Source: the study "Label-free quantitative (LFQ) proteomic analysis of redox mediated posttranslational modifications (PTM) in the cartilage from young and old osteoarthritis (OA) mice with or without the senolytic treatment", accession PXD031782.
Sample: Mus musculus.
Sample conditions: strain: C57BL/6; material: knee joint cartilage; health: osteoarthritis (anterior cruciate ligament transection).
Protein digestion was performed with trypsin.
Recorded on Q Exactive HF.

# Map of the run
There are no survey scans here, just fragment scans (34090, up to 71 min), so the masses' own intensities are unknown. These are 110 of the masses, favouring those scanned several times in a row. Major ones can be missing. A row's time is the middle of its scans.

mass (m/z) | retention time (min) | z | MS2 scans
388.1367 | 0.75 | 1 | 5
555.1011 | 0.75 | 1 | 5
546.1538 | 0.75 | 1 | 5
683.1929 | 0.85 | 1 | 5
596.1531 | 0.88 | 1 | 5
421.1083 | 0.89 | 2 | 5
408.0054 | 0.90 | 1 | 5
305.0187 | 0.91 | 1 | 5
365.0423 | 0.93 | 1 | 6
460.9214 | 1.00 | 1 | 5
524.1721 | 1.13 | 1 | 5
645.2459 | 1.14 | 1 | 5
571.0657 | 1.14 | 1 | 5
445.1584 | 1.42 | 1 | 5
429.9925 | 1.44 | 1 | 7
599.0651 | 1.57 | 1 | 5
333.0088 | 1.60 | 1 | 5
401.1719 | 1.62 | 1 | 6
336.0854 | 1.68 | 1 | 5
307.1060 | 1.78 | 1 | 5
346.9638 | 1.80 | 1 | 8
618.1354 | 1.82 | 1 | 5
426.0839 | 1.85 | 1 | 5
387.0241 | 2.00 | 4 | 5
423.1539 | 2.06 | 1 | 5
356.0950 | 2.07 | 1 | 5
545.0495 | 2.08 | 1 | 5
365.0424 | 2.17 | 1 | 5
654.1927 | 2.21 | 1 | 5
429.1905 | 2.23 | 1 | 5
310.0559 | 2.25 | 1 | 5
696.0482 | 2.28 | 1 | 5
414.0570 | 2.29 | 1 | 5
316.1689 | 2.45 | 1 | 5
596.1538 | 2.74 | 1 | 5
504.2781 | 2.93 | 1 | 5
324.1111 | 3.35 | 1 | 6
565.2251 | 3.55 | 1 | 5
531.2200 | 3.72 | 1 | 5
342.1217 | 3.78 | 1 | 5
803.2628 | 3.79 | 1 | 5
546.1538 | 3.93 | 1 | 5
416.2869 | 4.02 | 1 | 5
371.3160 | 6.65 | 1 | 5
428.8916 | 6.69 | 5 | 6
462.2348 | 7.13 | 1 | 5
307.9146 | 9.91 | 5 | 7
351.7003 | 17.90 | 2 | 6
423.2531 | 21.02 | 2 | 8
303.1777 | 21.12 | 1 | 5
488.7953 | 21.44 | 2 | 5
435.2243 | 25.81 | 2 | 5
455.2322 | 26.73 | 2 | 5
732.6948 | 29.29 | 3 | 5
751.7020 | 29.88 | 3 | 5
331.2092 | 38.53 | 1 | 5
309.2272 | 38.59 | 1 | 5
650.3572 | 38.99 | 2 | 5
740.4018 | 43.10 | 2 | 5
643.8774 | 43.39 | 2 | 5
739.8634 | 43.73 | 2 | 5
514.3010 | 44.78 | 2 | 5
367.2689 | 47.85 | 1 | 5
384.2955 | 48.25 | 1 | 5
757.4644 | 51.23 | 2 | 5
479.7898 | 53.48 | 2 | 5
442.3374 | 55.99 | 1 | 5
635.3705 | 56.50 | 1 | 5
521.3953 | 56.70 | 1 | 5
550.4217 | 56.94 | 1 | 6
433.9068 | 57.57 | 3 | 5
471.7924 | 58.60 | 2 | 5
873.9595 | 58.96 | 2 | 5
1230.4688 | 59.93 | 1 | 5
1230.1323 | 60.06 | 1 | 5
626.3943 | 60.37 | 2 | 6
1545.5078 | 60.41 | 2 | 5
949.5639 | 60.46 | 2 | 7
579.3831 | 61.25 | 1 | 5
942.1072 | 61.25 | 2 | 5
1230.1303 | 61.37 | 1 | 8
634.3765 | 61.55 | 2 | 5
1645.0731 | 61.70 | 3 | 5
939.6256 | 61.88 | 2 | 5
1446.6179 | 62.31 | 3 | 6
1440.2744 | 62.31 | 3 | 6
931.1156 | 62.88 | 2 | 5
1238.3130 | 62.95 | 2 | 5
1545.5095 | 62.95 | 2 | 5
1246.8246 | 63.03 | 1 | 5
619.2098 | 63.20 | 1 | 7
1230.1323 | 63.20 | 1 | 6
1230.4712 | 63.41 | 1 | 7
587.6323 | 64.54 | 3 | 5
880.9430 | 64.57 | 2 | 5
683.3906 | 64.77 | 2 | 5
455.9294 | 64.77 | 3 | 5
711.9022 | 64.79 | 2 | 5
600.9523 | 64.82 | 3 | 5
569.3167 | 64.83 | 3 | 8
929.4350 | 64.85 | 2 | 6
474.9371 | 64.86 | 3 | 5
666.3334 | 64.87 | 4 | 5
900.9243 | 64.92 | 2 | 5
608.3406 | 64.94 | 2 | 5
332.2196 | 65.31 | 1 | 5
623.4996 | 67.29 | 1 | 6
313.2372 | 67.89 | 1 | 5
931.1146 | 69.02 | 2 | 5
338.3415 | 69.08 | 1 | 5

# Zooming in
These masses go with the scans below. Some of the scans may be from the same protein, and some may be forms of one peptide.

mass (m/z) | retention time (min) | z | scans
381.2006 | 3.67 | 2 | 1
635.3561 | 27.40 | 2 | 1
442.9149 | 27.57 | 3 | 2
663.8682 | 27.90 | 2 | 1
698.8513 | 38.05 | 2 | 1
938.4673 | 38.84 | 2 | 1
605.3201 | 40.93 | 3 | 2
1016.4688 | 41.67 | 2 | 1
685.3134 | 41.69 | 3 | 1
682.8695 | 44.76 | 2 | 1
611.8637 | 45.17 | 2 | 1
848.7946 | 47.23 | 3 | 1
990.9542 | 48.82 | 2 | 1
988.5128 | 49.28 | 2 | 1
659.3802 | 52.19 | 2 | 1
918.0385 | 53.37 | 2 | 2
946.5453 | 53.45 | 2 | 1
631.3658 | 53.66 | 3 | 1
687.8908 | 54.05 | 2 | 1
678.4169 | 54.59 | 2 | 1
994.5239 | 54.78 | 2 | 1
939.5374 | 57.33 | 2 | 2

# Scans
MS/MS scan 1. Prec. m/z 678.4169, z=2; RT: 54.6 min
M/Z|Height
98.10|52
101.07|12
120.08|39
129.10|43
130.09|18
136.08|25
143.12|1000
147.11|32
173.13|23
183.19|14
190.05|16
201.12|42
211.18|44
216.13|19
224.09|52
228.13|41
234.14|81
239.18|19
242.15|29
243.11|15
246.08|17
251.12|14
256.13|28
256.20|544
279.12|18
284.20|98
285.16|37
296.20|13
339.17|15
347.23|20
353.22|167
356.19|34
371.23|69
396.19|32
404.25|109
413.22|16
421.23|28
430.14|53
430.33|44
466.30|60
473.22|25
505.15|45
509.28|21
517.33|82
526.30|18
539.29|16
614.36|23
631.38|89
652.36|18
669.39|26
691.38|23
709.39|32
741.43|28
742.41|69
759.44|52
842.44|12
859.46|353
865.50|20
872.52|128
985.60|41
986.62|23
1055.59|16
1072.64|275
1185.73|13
Sequence: [Carbamidomethyl]-ILSLLQNLGISK - medium, 75%
Protein: N-acetylgalactosamine-6-sulfatase (Galns, Q571E4), if the peptide is right
Matched peaks:
147.11  y1
234.14  y2
347.23  y3
404.25  y4
517.33  y5
631.38  y6
759.44  y7
872.52  y8
985.60  y9
1072.64  y10
284.20  b2
371.23  b3
129.10  y1-H2O
130.09  y1-NH3
216.13  y2-H2O
614.36  y6-NH3
741.43  y7-H2O
742.41  y7-NH3
353.22  b3-H2O
466.30  b4-H2O
143.12  a1
256.20  a2
173.13  internal LS-CO
201.12  internal LS
228.13  internal NL
242.15  internal LQ
243.11  internal QN
285.16  internal NLG
356.19  internal LQN
413.22  internal QNLG
101.07  imm(Q)

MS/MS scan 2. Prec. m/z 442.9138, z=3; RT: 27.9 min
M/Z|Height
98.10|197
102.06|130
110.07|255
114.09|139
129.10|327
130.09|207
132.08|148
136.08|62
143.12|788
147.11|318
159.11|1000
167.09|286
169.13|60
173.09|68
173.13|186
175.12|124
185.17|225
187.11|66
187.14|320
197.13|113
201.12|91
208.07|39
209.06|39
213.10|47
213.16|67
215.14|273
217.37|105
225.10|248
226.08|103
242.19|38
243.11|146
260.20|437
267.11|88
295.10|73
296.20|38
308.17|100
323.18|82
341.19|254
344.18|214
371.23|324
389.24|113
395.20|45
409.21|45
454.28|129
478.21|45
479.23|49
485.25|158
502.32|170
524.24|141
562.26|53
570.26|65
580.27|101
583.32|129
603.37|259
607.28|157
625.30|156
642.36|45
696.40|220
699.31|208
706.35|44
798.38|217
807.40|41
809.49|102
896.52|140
Sequence: LSH[Carbamidomethyl]ETVTIELK - very low, 35%; alternatively [Carbamidomethyl]-LSHETVTIELK - very low, 35%
Same sequence; the site is what is uncertain.
Protein: Small nuclear ribonucleoprotein Sm D1 (Snrpd1, P62315), if the peptide is right
Matched peaks for the first candidate:
147.11  y1
260.20  y2
389.24  y3
502.32  y4
603.37  y5
201.12  b2
395.20  b3
524.24  b4
625.30  b5
129.10  y1-H2O
130.09  y1-NH3
242.19  y2-H2O
371.23  y3-H2O
607.28  b5-H2O
706.35  b6-H2O
807.40  b7-H2O
173.13  a2
344.18  internal TIE
102.06  imm(E)
110.07  imm(H)

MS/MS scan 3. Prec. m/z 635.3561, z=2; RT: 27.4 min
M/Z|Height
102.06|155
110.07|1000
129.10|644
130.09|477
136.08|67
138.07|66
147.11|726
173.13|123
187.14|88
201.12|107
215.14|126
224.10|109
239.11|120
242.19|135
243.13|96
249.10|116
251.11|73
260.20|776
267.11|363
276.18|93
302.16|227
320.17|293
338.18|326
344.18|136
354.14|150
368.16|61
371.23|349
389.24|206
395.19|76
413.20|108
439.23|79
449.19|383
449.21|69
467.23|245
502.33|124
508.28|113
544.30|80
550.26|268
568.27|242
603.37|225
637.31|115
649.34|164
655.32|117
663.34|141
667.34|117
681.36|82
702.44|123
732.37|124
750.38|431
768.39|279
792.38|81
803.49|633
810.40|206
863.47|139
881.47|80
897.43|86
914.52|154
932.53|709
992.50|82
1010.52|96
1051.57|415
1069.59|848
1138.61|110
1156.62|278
Sequence: LSHETVTIELK - high, 99%
Protein: Small nuclear ribonucleoprotein Sm D1 (Snrpd1, P62315)
Matched peaks:
147.11  y1
260.20  y2
389.24  y3
502.33  y4
603.37  y5
702.44  y6
803.49  y7
932.53  y8
1069.59  y9
1156.62  y10
201.12  b2
338.18  b3
467.23  b4
568.27  b5
667.34  b6
768.39  b7
881.47  b8
1010.52  b9
129.10  y1-H2O
130.09  y1-NH3
242.19  y2-H2O
371.23  y3-H2O
914.52  y8-H2O
1051.57  y9-H2O
1138.61  y10-H2O
320.17  b3-H2O
449.21  b4-H2O
550.26  b5-H2O
649.34  b6-H2O
750.38  b7-H2O
863.47  b8-H2O
992.50  b9-H2O
173.13  a2
187.14  internal TI-CO
215.14  internal TI
239.11  internal HE-CO
243.13  internal IE
249.10  internal HE-H2O
267.11  internal HE
344.18  internal TIE
354.14  internal SHE
368.16  internal HET
102.06  imm(E)
110.07  imm(H)

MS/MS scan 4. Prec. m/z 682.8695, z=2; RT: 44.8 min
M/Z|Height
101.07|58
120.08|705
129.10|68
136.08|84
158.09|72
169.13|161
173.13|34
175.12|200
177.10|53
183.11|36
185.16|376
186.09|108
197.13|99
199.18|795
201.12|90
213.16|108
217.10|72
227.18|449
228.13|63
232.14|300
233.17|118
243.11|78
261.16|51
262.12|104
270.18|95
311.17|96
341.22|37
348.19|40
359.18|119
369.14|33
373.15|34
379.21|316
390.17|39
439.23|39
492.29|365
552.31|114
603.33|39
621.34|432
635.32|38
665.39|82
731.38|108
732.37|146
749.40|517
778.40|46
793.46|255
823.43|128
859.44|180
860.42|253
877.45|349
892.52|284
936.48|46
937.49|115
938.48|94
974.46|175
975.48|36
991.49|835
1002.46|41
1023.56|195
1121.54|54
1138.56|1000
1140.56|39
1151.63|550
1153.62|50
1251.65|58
Sequence: ILFNQQELFGR - high, 99%
Protein: Inhibitor of carbonic anhydrase (Inhca, Q9DBD0)
Matched peaks:
175.12  y1
232.14  y2
379.21  y3
492.29  y4
621.34  y5
311.17  y5++
749.40  y6
877.45  y7
439.23  y7++
991.49  y8
1138.56  y9
1251.65  y10
227.18  b2
158.09  y1-NH3
603.33  y5-H2O
731.38  y6-H2O
732.37  y6-NH3
859.44  y7-H2O
860.42  y7-NH3
974.46  y8-NH3
1121.54  y9-NH3
199.18  a2
233.17  internal LF-CO
243.11  internal NQ
261.16  internal LF
262.12  internal FN
390.17  internal FNQ
101.07  imm(Q)
120.08  imm(F)
Apparently also in the isolation window: IVGAMVQIITYR (2+), giving b2 213.16, b3 270.18, b4 341.22, y4 552.31, y6 793.46, y7 892.52, y8 1023.56, y10 1151.63

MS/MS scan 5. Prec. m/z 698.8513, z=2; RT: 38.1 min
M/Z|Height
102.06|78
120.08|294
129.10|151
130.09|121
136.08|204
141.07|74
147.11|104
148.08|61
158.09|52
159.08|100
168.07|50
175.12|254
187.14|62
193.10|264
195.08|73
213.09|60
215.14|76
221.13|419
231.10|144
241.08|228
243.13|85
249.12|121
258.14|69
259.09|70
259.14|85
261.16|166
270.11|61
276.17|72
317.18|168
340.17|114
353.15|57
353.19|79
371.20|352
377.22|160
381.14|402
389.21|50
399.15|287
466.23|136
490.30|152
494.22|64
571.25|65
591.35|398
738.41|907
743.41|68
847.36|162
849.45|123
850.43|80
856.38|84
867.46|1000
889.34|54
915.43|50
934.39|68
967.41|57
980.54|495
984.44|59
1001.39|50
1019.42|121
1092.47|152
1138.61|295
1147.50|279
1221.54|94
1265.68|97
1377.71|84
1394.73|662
Sequence: EEGTLEFTLTTR - high, 99%
Protein: Chondroitin sulfate proteoglycan 4 (Cspg4, Q8VHY0)
Matched peaks:
175.12  y1
276.17  y2
377.22  y3
490.30  y4
591.35  y5
738.41  y6
867.46  y7
980.54  y8
1138.61  y10
259.09  b2
158.09  y1-NH3
259.14  y2-NH3
849.45  y7-H2O
850.43  y7-NH3
241.08  b2-H2O
399.15  b4-H2O
102.06  a1
231.10  a2
141.07  internal GT-H2O
159.08  internal GT
187.14  internal TL-CO
215.14  internal TL
221.13  internal FT-CO
243.13  internal LE
249.12  internal FT
120.08  imm(F)

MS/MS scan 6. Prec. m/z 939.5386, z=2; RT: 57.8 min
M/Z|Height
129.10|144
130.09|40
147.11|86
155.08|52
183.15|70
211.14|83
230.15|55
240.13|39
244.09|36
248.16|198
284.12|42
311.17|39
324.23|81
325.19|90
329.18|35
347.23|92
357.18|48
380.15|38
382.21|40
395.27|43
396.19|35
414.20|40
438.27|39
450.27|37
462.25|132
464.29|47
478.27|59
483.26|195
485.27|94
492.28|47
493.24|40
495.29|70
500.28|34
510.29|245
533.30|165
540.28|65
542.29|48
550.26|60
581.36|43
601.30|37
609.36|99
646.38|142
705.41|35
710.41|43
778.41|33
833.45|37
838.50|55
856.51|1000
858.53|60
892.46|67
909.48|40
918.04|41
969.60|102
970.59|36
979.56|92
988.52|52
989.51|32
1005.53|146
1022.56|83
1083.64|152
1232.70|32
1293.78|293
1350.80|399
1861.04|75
Sequence: [Carbamyl]-KEGGLGPLNIPLLADVTK - medium, 70%
Protein: Peroxiredoxin-2 (Prdx2, Q61171), if the peptide is right
Matched peaks:
147.11  y1
248.16  y2
347.23  y3
462.25  y4
533.30  y5
646.38  y6
856.51  y8
969.60  y9
1083.64  y10
1293.78  y12
1350.80  y13
909.48  b9
1022.56  b10
1232.70  b12
129.10  y1-H2O
130.09  y1-NH3
230.15  y2-H2O
838.50  y8-H2O
284.12  b2-NH3
778.41  b8-NH3
892.46  b9-NH3
1005.53  b10-NH3
155.08  internal GP
183.15  internal PL-CO
211.14  internal PL
244.09  internal EGG
324.23  internal IPL
325.19  internal PLN
357.18  internal EGGL
382.21  internal GPLN
395.27  internal PLLA
438.27  internal PLNI
510.29  internal PLLAD
609.36  internal PLLADV

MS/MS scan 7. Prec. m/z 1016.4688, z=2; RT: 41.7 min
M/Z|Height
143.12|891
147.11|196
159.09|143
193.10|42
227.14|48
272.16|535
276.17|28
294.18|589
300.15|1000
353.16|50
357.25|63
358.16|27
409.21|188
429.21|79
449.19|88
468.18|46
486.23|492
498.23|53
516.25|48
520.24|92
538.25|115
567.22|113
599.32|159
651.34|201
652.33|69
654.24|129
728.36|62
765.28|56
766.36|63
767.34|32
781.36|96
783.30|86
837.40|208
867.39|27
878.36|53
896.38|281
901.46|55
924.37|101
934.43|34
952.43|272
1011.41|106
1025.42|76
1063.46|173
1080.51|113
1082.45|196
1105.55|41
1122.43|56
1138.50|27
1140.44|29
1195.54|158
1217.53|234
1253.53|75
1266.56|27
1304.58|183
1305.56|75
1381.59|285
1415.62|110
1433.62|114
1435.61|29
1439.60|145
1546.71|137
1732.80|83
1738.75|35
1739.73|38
Sequence: [Carbamidomethyl]-IEWLESHQDADIEDFK - medium, 75%
Protein: Endoplasmic reticulum chaperone BiP (Hspa5, P20029), if the peptide is right
Matched peaks:
147.11  y1
294.18  y2
409.21  y3
538.25  y4
651.34  y5
766.36  y6
837.40  y7
952.43  y8
1217.53  y10
1304.58  y11
1433.62  y12
1546.71  y13
1732.80  y14
300.15  b2
486.23  b3
599.32  b4
728.36  b5
1080.51  b8
1195.54  b9
1266.56  b10
1381.59  b11
1738.75  b14
276.17  y2-H2O
520.24  y4-H2O
1063.46  y9-NH3
1415.62  y12-H2O
934.43  b7-H2O
143.12  a1
272.16  a2
353.16  internal SHQ
358.16  internal DIE
429.21  internal EWL
468.18  internal SHQD
516.25  internal WLES
159.09  imm(W)

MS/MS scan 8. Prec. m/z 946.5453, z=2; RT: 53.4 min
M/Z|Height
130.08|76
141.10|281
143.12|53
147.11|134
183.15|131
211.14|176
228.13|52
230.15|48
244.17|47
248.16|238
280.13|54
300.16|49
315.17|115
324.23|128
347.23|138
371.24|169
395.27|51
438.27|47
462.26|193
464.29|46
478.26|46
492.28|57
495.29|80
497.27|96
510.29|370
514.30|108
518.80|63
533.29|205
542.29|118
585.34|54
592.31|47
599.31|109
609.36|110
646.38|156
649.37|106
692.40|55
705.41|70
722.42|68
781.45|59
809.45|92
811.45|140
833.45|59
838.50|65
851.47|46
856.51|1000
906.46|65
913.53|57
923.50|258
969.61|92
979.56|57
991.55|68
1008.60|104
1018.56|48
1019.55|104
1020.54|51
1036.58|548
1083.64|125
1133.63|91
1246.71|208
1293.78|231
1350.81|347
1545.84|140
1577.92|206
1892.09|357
Sequence: [Carbamidomethyl]-KEGGLGPLNIPLLADVTK - low, 60%; alternatively KE[Carbamidomethyl]GGLGPLNIPLLADVTK - very low, 10%; alternatively K[Carbamidomethyl]EGGLGPLNIPLLADVTK - very low, 5%
Same sequence; the site is what is uncertain.
Protein: Peroxiredoxin-2 (Prdx2, Q61171), if the peptide is right
Matched peaks for the first candidate:
147.11  y1
248.16  y2
347.23  y3
462.26  y4
533.29  y5
646.38  y6
856.51  y8
969.61  y9
1083.64  y10
1293.78  y12
1350.81  y13
1577.92  y16
315.17  b2
542.29  b5
599.31  b6
809.45  b8
923.50  b9
1036.58  b10
518.80  b10++
1133.63  b11
1246.71  b12
230.15  y2-H2O
838.50  y8-H2O
906.46  b9-NH3
1018.56  b10-H2O
1019.55  b10-NH3
514.30  a5
781.45  a8
1892.09  p
183.15  internal PL-CO
211.14  internal PL
228.13  internal LN
300.16  internal LAD
324.23  internal IPL
395.27  internal PLLA
438.27  internal PLNI
510.29  internal PLLAD
609.36  internal PLLADV

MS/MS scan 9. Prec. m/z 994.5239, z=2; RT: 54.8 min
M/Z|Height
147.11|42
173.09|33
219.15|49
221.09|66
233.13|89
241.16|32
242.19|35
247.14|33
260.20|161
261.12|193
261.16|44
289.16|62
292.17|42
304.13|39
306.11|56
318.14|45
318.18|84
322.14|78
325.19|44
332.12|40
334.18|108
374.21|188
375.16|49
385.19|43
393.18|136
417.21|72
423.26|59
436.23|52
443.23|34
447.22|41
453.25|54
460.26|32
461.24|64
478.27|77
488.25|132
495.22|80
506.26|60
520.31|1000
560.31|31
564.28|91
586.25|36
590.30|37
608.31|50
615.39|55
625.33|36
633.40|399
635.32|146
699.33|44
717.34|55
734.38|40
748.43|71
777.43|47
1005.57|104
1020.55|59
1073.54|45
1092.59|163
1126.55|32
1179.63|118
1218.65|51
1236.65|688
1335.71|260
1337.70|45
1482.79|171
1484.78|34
Sequence: ATYGLFVGSSGSLDLPYLK - high, 99%
Protein: Chondroitin sulfate proteoglycan 4 (Cspg4, Q8VHY0)
Matched peaks:
147.11  y1
260.20  y2
423.26  y3
520.31  y4
633.40  y5
748.43  y6
1005.57  y9
1092.59  y10
1179.63  y11
1236.65  y12
1335.71  y13
1482.79  y14
173.09  b2
393.18  b4
506.26  b5
242.19  y2-H2O
1218.65  y12-H2O
318.14  b3-H2O
375.16  b4-H2O
488.25  b5-H2O
635.32  b6-H2O
734.38  b7-H2O
478.27  a5
219.15  internal FV-CO
221.09  internal YG
233.13  internal PY-CO
247.14  internal FV
261.12  internal PY
261.16  internal LF
304.13  internal TYG-H2O
318.18  internal GLF
322.14  internal TYG
334.18  internal YGL
374.21  internal LPY

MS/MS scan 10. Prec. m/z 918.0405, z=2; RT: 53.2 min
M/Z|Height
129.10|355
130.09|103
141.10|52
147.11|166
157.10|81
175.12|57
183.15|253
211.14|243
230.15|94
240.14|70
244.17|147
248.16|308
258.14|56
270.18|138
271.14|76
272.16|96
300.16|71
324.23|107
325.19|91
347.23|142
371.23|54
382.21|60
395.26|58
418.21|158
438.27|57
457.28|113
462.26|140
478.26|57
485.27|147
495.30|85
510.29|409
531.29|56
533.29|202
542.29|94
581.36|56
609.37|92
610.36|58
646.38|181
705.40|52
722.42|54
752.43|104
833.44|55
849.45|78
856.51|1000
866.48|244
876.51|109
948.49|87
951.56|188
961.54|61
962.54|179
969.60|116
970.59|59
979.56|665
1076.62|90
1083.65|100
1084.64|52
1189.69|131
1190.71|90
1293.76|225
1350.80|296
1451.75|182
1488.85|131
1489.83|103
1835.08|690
Sequence: KEGGLGPLNIPLLADVTK - high, 99%
Protein: Peroxiredoxin-2 (Prdx2, Q61171)
Matched peaks:
147.11  y1
248.16  y2
347.23  y3
462.26  y4
533.29  y5
646.38  y6
856.51  y8
969.60  y9
1350.80  y13
258.14  b2
485.27  b5
542.29  b6
752.43  b8
866.48  b9
979.56  b10
1189.69  b12
1488.85  b15
129.10  y1-H2O
130.09  y1-NH3
240.14  b2-H2O
849.45  b9-NH3
961.54  b10-H2O
962.54  b10-NH3
230.15  a2
457.28  a5
951.56  a10
183.15  internal PL-CO
211.14  internal PL
300.16  internal LAD
324.23  internal IPL
325.19  internal PLN
382.21  internal GPLN
395.26  internal PLLA
438.27  internal PLNI
510.29  internal PLLAD

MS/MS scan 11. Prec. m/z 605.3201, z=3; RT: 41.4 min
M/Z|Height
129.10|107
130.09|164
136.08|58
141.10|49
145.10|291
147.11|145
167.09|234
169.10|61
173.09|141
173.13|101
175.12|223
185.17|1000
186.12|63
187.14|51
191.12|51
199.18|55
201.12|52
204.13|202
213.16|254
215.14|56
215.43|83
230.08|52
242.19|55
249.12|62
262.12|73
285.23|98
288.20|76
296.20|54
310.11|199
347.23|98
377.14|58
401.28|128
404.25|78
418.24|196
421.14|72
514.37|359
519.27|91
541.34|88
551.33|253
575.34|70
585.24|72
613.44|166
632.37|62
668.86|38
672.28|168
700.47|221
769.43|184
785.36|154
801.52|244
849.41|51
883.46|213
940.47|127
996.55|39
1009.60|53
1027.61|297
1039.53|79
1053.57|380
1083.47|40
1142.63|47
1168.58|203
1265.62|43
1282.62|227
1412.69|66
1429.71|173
Sequence: VITAFNDGLNH[Carbamidomethyl]LDSLK - low, 50%; alternatively VITAFNDGLNHLD[Carbamidomethyl]SLK - very low, 20%
Same sequence; the site is what is uncertain.
Protein: Hemoglobin subunit beta-1 (Hbb-b1, P02088) (or a close relative), if the peptide is right
Matched peaks for the first candidate:
147.11  y1
347.23  y3
575.34  y5
769.43  y6
883.46  y7
996.55  y8
1053.57  y9
1282.62  y11
1429.71  y12
213.16  b2
129.10  y1-H2O
130.09  y1-NH3
242.19  y2-H2O
1265.62  y11-NH3
1412.69  y12-NH3
296.20  b3-H2O
185.17  a2
377.14  internal FND

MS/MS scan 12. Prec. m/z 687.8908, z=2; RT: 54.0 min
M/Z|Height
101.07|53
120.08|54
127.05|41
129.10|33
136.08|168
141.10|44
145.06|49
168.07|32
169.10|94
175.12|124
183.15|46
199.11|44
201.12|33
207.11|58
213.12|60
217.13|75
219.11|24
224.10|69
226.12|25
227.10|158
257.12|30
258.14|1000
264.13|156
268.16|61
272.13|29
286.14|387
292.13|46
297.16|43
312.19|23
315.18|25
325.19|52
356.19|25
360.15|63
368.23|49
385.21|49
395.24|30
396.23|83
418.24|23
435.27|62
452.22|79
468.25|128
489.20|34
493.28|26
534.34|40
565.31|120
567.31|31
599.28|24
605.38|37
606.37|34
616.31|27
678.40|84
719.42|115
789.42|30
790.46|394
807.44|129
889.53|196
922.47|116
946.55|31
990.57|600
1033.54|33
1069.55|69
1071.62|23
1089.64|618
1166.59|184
Sequence: [Carbamidomethyl]-DIVTVANAVFLR - low, 55%; alternatively D[Carbamidomethyl]IVTVANAVFLR - very low, 10%
Same sequence; the site is what is uncertain.
Protein: Glia-derived nexin (Serpine2, Q07235), if the peptide is right
Matched peaks for the first candidate:
175.12  y1
435.27  y3
534.34  y4
605.38  y5
719.42  y6
790.46  y7
889.53  y8
990.57  y9
1089.64  y10
286.14  b2
385.21  b3
418.24  y3-NH3
468.25  b4-H2O
567.31  b5-H2O
145.06  a1
258.14  a2
201.12  internal VT
257.12  internal ANA
356.19  internal VANA
120.08  imm(F)

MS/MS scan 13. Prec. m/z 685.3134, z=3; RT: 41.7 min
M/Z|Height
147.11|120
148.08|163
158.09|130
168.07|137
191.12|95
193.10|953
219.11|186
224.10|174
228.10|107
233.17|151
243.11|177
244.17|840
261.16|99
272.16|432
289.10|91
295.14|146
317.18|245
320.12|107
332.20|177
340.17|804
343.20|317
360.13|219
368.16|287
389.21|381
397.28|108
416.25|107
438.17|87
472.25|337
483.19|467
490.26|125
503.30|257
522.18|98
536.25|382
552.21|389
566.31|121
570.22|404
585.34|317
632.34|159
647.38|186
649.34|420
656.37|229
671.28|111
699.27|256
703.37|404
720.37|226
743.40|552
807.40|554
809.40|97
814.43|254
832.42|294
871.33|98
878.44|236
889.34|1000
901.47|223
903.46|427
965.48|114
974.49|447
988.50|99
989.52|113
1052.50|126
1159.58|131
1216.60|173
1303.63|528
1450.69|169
Sequence: [Carbamidomethyl]-YFDSFGDLSSASAIM[Oxidation]GNAK - medium, 75%
Protein: Hemoglobin subunit beta-1 (Hbb-b1, P02088) (or a close relative), if the peptide is right
Matched peaks:
147.11  y1
332.20  y3
389.21  y4
536.25  y5
649.34  y6
720.37  y7
807.40  y8
878.44  y9
965.48  y10
1052.50  y11
368.16  b2
483.19  b3
570.22  b4
889.34  b7
472.25  y5-CH4SO
585.34  y6-CH4SO
656.37  y7-CH4SO
743.40  y8-CH4SO
901.47  y10-CH4SO
988.50  y11-CH4SO
552.21  b4-H2O
699.27  b5-H2O
871.33  b7-H2O
193.10  a1
340.17  a2
243.11  internal GNA
272.16  internal SAI
320.12  internal FGD
343.20  internal ASAI

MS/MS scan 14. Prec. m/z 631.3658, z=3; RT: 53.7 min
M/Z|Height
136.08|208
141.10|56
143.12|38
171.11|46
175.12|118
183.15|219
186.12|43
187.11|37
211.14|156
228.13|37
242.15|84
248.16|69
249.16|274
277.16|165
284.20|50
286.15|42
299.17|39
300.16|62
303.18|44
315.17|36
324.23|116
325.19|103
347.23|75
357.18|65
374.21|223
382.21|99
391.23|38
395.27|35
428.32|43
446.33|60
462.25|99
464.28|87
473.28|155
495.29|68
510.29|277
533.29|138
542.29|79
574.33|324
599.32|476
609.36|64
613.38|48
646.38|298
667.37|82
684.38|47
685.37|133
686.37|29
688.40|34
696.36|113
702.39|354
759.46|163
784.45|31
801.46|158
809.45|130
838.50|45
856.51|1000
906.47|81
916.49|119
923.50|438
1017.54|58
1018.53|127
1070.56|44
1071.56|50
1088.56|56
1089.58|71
Relative to scan 10, this peptide measures about 57.01 Da heavier. Recurring here: scan 10's y2, y3, y4, y5, y6 and y8. Moved by the same mass: scan 10's b5 to 542.29, b6 to 599.32, b8 to 809.45, b9 to 923.50.
Sequence: [Carbamidomethyl]-KEGGLGPLNIPLLADVTK - fairly high, 85%
Protein: Peroxiredoxin-2 (Prdx2, Q61171)
Matched peaks:
248.16  y2
347.23  y3
462.25  y4
533.29  y5
646.38  y6
759.46  y7
856.51  y8
186.12  b1
315.17  b2
542.29  b5
599.32  b6
300.16  b6++
696.36  b7
809.45  b8
923.50  b9
838.50  y8-H2O
906.47  b9-NH3
143.12  internal GL-CO
171.11  internal GL
183.15  internal PL-CO
211.14  internal PL
228.13  internal LN
324.23  internal IPL
325.19  internal PLN
382.21  internal GPLN
395.27  internal PLLA
510.29  internal PLLAD
609.36  internal PLLADV

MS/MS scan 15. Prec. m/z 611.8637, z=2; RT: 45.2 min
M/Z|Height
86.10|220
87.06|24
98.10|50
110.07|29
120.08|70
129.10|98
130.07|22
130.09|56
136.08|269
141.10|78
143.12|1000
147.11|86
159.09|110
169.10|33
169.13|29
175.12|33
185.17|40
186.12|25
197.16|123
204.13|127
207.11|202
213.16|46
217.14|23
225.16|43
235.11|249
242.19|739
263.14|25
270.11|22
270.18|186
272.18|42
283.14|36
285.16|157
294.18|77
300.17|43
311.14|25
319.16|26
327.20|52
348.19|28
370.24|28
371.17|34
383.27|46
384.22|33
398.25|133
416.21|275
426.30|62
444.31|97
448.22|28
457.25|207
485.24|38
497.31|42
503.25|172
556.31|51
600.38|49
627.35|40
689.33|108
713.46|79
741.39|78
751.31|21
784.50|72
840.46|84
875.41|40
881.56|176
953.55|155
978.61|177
Sequence: [Carbamidomethyl]-LVLVNAVYFK - medium, 70%
Protein: Glia-derived nexin (Serpine2, Q07235) (or a close relative), if the peptide is right
Matched peaks:
147.11  y1
294.18  y2
457.25  y3
556.31  y4
627.35  y5
741.39  y6
840.46  y7
953.55  y8
270.18  b2
383.27  b3
129.10  y1-H2O
130.09  y1-NH3
143.12  a1
242.19  a2
185.17  internal VL-CO
213.16  internal VL
263.14  internal VY
283.14  internal YF-CO
285.16  internal VNA
311.14  internal YF
327.20  internal LVN
384.22  internal VNAV
448.22  internal NAVY
86.10  imm(L/I)
87.06  imm(N)
120.08  imm(F)
136.08  imm(Y)

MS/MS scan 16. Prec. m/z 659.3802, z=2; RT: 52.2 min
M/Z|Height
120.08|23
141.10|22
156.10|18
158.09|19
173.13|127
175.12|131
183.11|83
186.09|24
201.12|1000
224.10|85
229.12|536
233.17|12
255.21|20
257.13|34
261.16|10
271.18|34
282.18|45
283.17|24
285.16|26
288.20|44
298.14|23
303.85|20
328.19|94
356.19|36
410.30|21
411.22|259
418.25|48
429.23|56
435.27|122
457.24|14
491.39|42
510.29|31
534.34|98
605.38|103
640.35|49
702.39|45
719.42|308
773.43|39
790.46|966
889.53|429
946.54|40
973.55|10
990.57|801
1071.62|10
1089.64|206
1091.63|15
Sequence: DIVTVANAVFLR - high, 99%
Protein: Glia-derived nexin (Serpine2, Q07235)
Matched peaks:
175.12  y1
288.20  y2
435.27  y3
534.34  y4
605.38  y5
719.42  y6
790.46  y7
889.53  y8
990.57  y9
1089.64  y10
229.12  b2
328.19  b3
429.23  b4
158.09  y1-NH3
271.18  y2-NH3
418.25  y3-NH3
702.39  y6-NH3
773.43  y7-NH3
973.55  y9-NH3
1071.62  y10-H2O
411.22  b4-H2O
510.29  b5-H2O
201.12  a2
186.09  internal AN
233.17  internal FL-CO
257.13  internal ANA
261.16  internal FL
285.16  internal VAN
356.19  internal VANA
120.08  imm(F)

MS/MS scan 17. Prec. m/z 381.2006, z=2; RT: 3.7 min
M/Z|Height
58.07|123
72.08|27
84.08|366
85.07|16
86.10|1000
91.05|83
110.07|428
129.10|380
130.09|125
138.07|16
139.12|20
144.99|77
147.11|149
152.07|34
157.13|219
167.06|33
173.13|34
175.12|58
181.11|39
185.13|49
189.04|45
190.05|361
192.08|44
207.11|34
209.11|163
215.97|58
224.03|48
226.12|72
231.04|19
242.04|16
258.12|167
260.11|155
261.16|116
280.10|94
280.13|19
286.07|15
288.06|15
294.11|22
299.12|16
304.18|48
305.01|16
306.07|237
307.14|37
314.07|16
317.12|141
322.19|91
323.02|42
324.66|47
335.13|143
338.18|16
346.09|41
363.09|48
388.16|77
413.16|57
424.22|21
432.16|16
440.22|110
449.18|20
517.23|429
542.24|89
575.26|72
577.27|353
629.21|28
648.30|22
Sequence: not identified

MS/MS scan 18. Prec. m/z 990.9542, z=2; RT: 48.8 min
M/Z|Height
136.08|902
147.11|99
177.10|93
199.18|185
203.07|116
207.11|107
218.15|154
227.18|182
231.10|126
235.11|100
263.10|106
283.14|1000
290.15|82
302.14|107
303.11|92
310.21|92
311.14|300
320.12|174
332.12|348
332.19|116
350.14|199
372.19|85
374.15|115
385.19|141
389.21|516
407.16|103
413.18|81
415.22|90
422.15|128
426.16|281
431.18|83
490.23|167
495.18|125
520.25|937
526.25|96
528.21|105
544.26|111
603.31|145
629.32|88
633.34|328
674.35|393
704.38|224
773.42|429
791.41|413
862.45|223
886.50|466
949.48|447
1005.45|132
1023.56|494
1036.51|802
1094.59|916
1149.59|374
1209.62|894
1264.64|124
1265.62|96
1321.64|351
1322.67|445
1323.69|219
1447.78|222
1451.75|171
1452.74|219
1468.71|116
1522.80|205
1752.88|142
Sequence: YFDSFGDLSSASAIMGNAK - high, 99%
Protein: Hemoglobin subunit beta-1 (Hbb-b1, P02088) (or a close relative)
Matched peaks:
147.11  y1
218.15  y2
332.19  y3
389.21  y4
520.25  y5
633.34  y6
704.38  y7
791.41  y8
862.45  y9
949.48  y10
1036.51  y11
1149.59  y12
1321.64  y14
1468.71  y15
311.14  b2
426.16  b3
372.19  y4-NH3
495.18  b4-H2O
283.14  a2
203.07  internal DS
207.11  internal SF-CO
235.11  internal SF
263.10  internal FD
303.11  internal MGN
320.12  internal FGD
332.12  internal FDS-H2O
350.14  internal FDS
374.15  internal MGNA
407.16  internal DSFG
136.08  imm(Y)

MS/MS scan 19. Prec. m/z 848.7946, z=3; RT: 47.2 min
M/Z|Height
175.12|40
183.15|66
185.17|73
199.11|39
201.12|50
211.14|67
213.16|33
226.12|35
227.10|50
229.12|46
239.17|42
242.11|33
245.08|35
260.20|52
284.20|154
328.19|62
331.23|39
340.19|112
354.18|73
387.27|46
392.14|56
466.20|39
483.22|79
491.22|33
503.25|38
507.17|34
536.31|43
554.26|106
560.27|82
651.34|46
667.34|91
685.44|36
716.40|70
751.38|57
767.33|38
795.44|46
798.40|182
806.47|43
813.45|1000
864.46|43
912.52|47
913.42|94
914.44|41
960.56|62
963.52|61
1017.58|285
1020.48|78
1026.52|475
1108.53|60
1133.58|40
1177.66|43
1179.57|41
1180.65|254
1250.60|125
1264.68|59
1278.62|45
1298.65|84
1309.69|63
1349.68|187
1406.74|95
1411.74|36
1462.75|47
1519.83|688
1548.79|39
Sequence: AVLVDLNGTLHIEDAAVPGAQEALK - fairly high, 90%
Protein: Haloacid dehalogenase-like hydrolase domain-containing protein 2 (Hdhd2, Q3UGR5)
Matched peaks:
260.20  y2
331.23  y3
716.40  y7
813.45  y8
912.52  y9
1298.65  y13
1411.74  y14
1548.79  y15
284.20  b3
795.44  y8-H2O
226.12  internal PGA
328.19  internal LVD
354.18  internal PGAQ
483.22  internal PGAQE
554.26  internal PGAQEA

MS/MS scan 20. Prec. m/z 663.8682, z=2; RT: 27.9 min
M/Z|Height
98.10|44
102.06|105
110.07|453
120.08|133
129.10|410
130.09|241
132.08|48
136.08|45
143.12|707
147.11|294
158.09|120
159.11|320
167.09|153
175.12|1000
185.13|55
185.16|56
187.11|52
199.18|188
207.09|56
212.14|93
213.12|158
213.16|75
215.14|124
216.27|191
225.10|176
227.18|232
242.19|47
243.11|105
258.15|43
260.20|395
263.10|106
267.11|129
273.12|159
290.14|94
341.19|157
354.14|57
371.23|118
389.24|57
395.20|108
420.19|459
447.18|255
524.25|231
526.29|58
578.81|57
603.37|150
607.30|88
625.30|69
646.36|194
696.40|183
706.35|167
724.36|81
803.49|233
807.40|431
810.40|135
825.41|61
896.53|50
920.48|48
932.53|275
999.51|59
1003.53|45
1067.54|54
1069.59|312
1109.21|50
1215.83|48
Compared with scan 3, the neutral mass is about 57.02 Da heavier. Recurring here: that scan's y1, y2, y3, y5, y7, y8 and y9. Moved by the same mass: that scan's b2 to 258.15, b3 to 395.20, b4 to 524.25, b5 to 625.30, b6 to 724.36.
Sequence: [Carbamidomethyl]-LSHETVTIELK - fairly high, 85%
Protein: Small nuclear ribonucleoprotein Sm D1 (Snrpd1, P62315)
Matched peaks:
147.11  y1
260.20  y2
389.24  y3
603.37  y5
803.49  y7
932.53  y8
1069.59  y9
578.81  y10++
258.15  b2
395.20  b3
524.25  b4
625.30  b5
724.36  b6
825.41  b7
1067.54  b9
129.10  y1-H2O
130.09  y1-NH3
242.19  y2-H2O
371.23  y3-H2O
526.29  y9-H2O++
706.35  b6-H2O
807.40  b7-H2O
920.48  b8-H2O
143.12  a1
207.09  internal SH-H2O
215.14  internal TI
225.10  internal SH
267.11  internal HE
354.14  internal SHE
102.06  imm(E)
110.07  imm(H)

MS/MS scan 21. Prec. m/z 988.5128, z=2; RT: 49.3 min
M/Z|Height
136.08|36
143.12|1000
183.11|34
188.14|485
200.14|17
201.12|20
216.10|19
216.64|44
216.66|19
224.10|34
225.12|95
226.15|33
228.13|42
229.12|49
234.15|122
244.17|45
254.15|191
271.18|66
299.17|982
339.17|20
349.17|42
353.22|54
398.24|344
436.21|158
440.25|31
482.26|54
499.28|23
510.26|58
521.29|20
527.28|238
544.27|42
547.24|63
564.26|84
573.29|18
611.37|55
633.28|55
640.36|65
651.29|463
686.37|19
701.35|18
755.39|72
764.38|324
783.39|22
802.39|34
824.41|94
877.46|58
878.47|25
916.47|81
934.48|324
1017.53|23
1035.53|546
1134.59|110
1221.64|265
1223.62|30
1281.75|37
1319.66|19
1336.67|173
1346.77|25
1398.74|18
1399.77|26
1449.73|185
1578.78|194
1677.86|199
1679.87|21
Sequence: [Carbamidomethyl]-LQVELDSVTGLLSQSDSK - medium, 65%
Protein: Myosin-9 (Myh9, Q8VDD5), if the peptide is right
Matched peaks:
234.15  y2
349.17  y3
436.21  y4
564.26  y5
651.29  y6
764.38  y7
877.46  y8
934.48  y9
1035.53  y10
1134.59  y11
1221.64  y12
1336.67  y13
1449.73  y14
1578.78  y15
1677.86  y16
299.17  b2
398.24  b3
527.28  b4
640.36  b5
755.39  b6
547.24  y5-NH3
633.28  y6-H2O
916.47  y9-H2O
1017.53  y10-H2O
510.26  b4-NH3
824.41  b7-H2O
143.12  a1
271.18  a2
183.11  internal VT-H2O
200.14  internal QV-CO
201.12  internal VT
216.10  internal SQ
228.13  internal QV
229.12  internal VE

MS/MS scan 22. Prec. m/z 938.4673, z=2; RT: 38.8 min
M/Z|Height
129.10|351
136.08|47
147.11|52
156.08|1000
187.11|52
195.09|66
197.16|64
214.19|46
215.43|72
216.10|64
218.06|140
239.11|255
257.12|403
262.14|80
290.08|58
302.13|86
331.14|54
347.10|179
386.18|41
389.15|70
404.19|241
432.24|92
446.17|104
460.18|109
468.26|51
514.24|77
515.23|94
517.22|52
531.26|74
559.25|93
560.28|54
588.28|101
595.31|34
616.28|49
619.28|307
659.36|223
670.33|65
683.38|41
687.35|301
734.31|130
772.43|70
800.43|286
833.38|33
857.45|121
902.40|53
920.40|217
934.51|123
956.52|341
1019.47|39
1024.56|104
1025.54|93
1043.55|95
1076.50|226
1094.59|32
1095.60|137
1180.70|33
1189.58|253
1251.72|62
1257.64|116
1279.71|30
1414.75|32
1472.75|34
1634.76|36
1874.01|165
Sequence: KLGC[Carbamidomethyl]EVLGVSVDSQFTH - high, 99%
Protein: Peroxiredoxin-2 (Prdx2, Q61171)
Matched peaks:
156.08  y1
257.12  y2
404.19  y3
619.28  y5
734.31  y6
833.38  y7
920.40  y8
1019.47  y9
1076.50  y10
1189.58  y11
595.31  y11++
1634.76  y15
588.28  b5
687.35  b6
800.43  b7
857.45  b8
956.52  b9
1043.55  b10
1257.64  b12
1472.75  b14
239.11  y2-H2O
386.18  y3-H2O
514.24  y4-H2O
515.23  y4-NH3
902.40  y8-H2O
670.33  b6-NH3
1025.54  b10-H2O
214.19  a2
659.36  a6
772.43  a7
187.11  internal VS
216.10  internal SQ
218.06  internal GC[Carbamidomethyl]
290.08  internal C[Carbamidomethyl]E
302.13  internal SVD
347.10  internal GC[Carbamidomethyl]E
389.15  internal C[Carbamidomethyl]EV
446.17  internal GC[Carbamidomethyl]EV

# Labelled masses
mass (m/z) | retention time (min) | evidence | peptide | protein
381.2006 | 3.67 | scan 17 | unknown | -
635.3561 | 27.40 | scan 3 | LSHETVTIELK | Snrpd1
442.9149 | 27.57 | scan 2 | LSH[Carbamidomethyl]ETVTIELK (only a guess) | Snrpd1, if the peptide is right
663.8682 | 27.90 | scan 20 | [Carbamidomethyl]-LSHETVTIELK | Snrpd1
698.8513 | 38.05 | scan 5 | EEGTLEFTLTTR | Cspg4
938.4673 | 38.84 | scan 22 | KLGC[Carbamidomethyl]EVLGVSVDSQFTH | Prdx2
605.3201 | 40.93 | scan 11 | VITAFNDGLNH[Carbamidomethyl]LDSLK (uncertain) | Hbb-b1 (or a close relative), if the peptide is right
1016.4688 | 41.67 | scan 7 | [Carbamidomethyl]-IEWLESHQDADIEDFK (uncertain) | Hspa5, if the peptide is right
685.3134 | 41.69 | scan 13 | [Carbamidomethyl]-YFDSFGDLSSASAIM[Oxidation]GNAK (uncertain) | Hbb-b1 (or a close relative), if the peptide is right
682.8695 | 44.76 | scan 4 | ILFNQQELFGR | Inhca
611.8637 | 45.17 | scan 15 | [Carbamidomethyl]-LVLVNAVYFK (uncertain) | Serpine2 (or a close relative), if the peptide is right
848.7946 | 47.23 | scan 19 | AVLVDLNGTLHIEDAAVPGAQEALK | Hdhd2
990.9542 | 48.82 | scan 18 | YFDSFGDLSSASAIMGNAK | Hbb-b1 (or a close relative)
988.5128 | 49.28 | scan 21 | [Carbamidomethyl]-LQVELDSVTGLLSQSDSK (uncertain) | Myh9, if the peptide is right
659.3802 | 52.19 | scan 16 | DIVTVANAVFLR | Serpine2
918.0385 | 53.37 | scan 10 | KEGGLGPLNIPLLADVTK | Prdx2
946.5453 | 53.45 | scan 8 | [Carbamidomethyl]-KEGGLGPLNIPLLADVTK (uncertain) | Prdx2, if the peptide is right
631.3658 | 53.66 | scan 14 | [Carbamidomethyl]-KEGGLGPLNIPLLADVTK | Prdx2
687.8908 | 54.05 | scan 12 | [Carbamidomethyl]-DIVTVANAVFLR (uncertain) | Serpine2, if the peptide is right
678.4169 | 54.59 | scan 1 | [Carbamidomethyl]-ILSLLQNLGISK (uncertain) | Galns, if the peptide is right
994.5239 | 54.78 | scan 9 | ATYGLFVGSSGSLDLPYLK | Cspg4
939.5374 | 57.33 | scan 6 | [Carbamyl]-KEGGLGPLNIPLLADVTK (uncertain) | Prdx2, if the peptide is right

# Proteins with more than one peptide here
- Scans 5 and 9: 2 peptides of Chondroitin sulfate proteoglycan 4 (Cspg4, Q8VHY0). These scans cover residues 143-161 and 223-234 of its 2327 residues.
- Scans 10, 14 and 22: 2 peptides of Peroxiredoxin-2 (Prdx2, Q61171). These scans cover residues 67-83 and 92-109 of its 198 residues. Scans 6 and 8 may belong here too.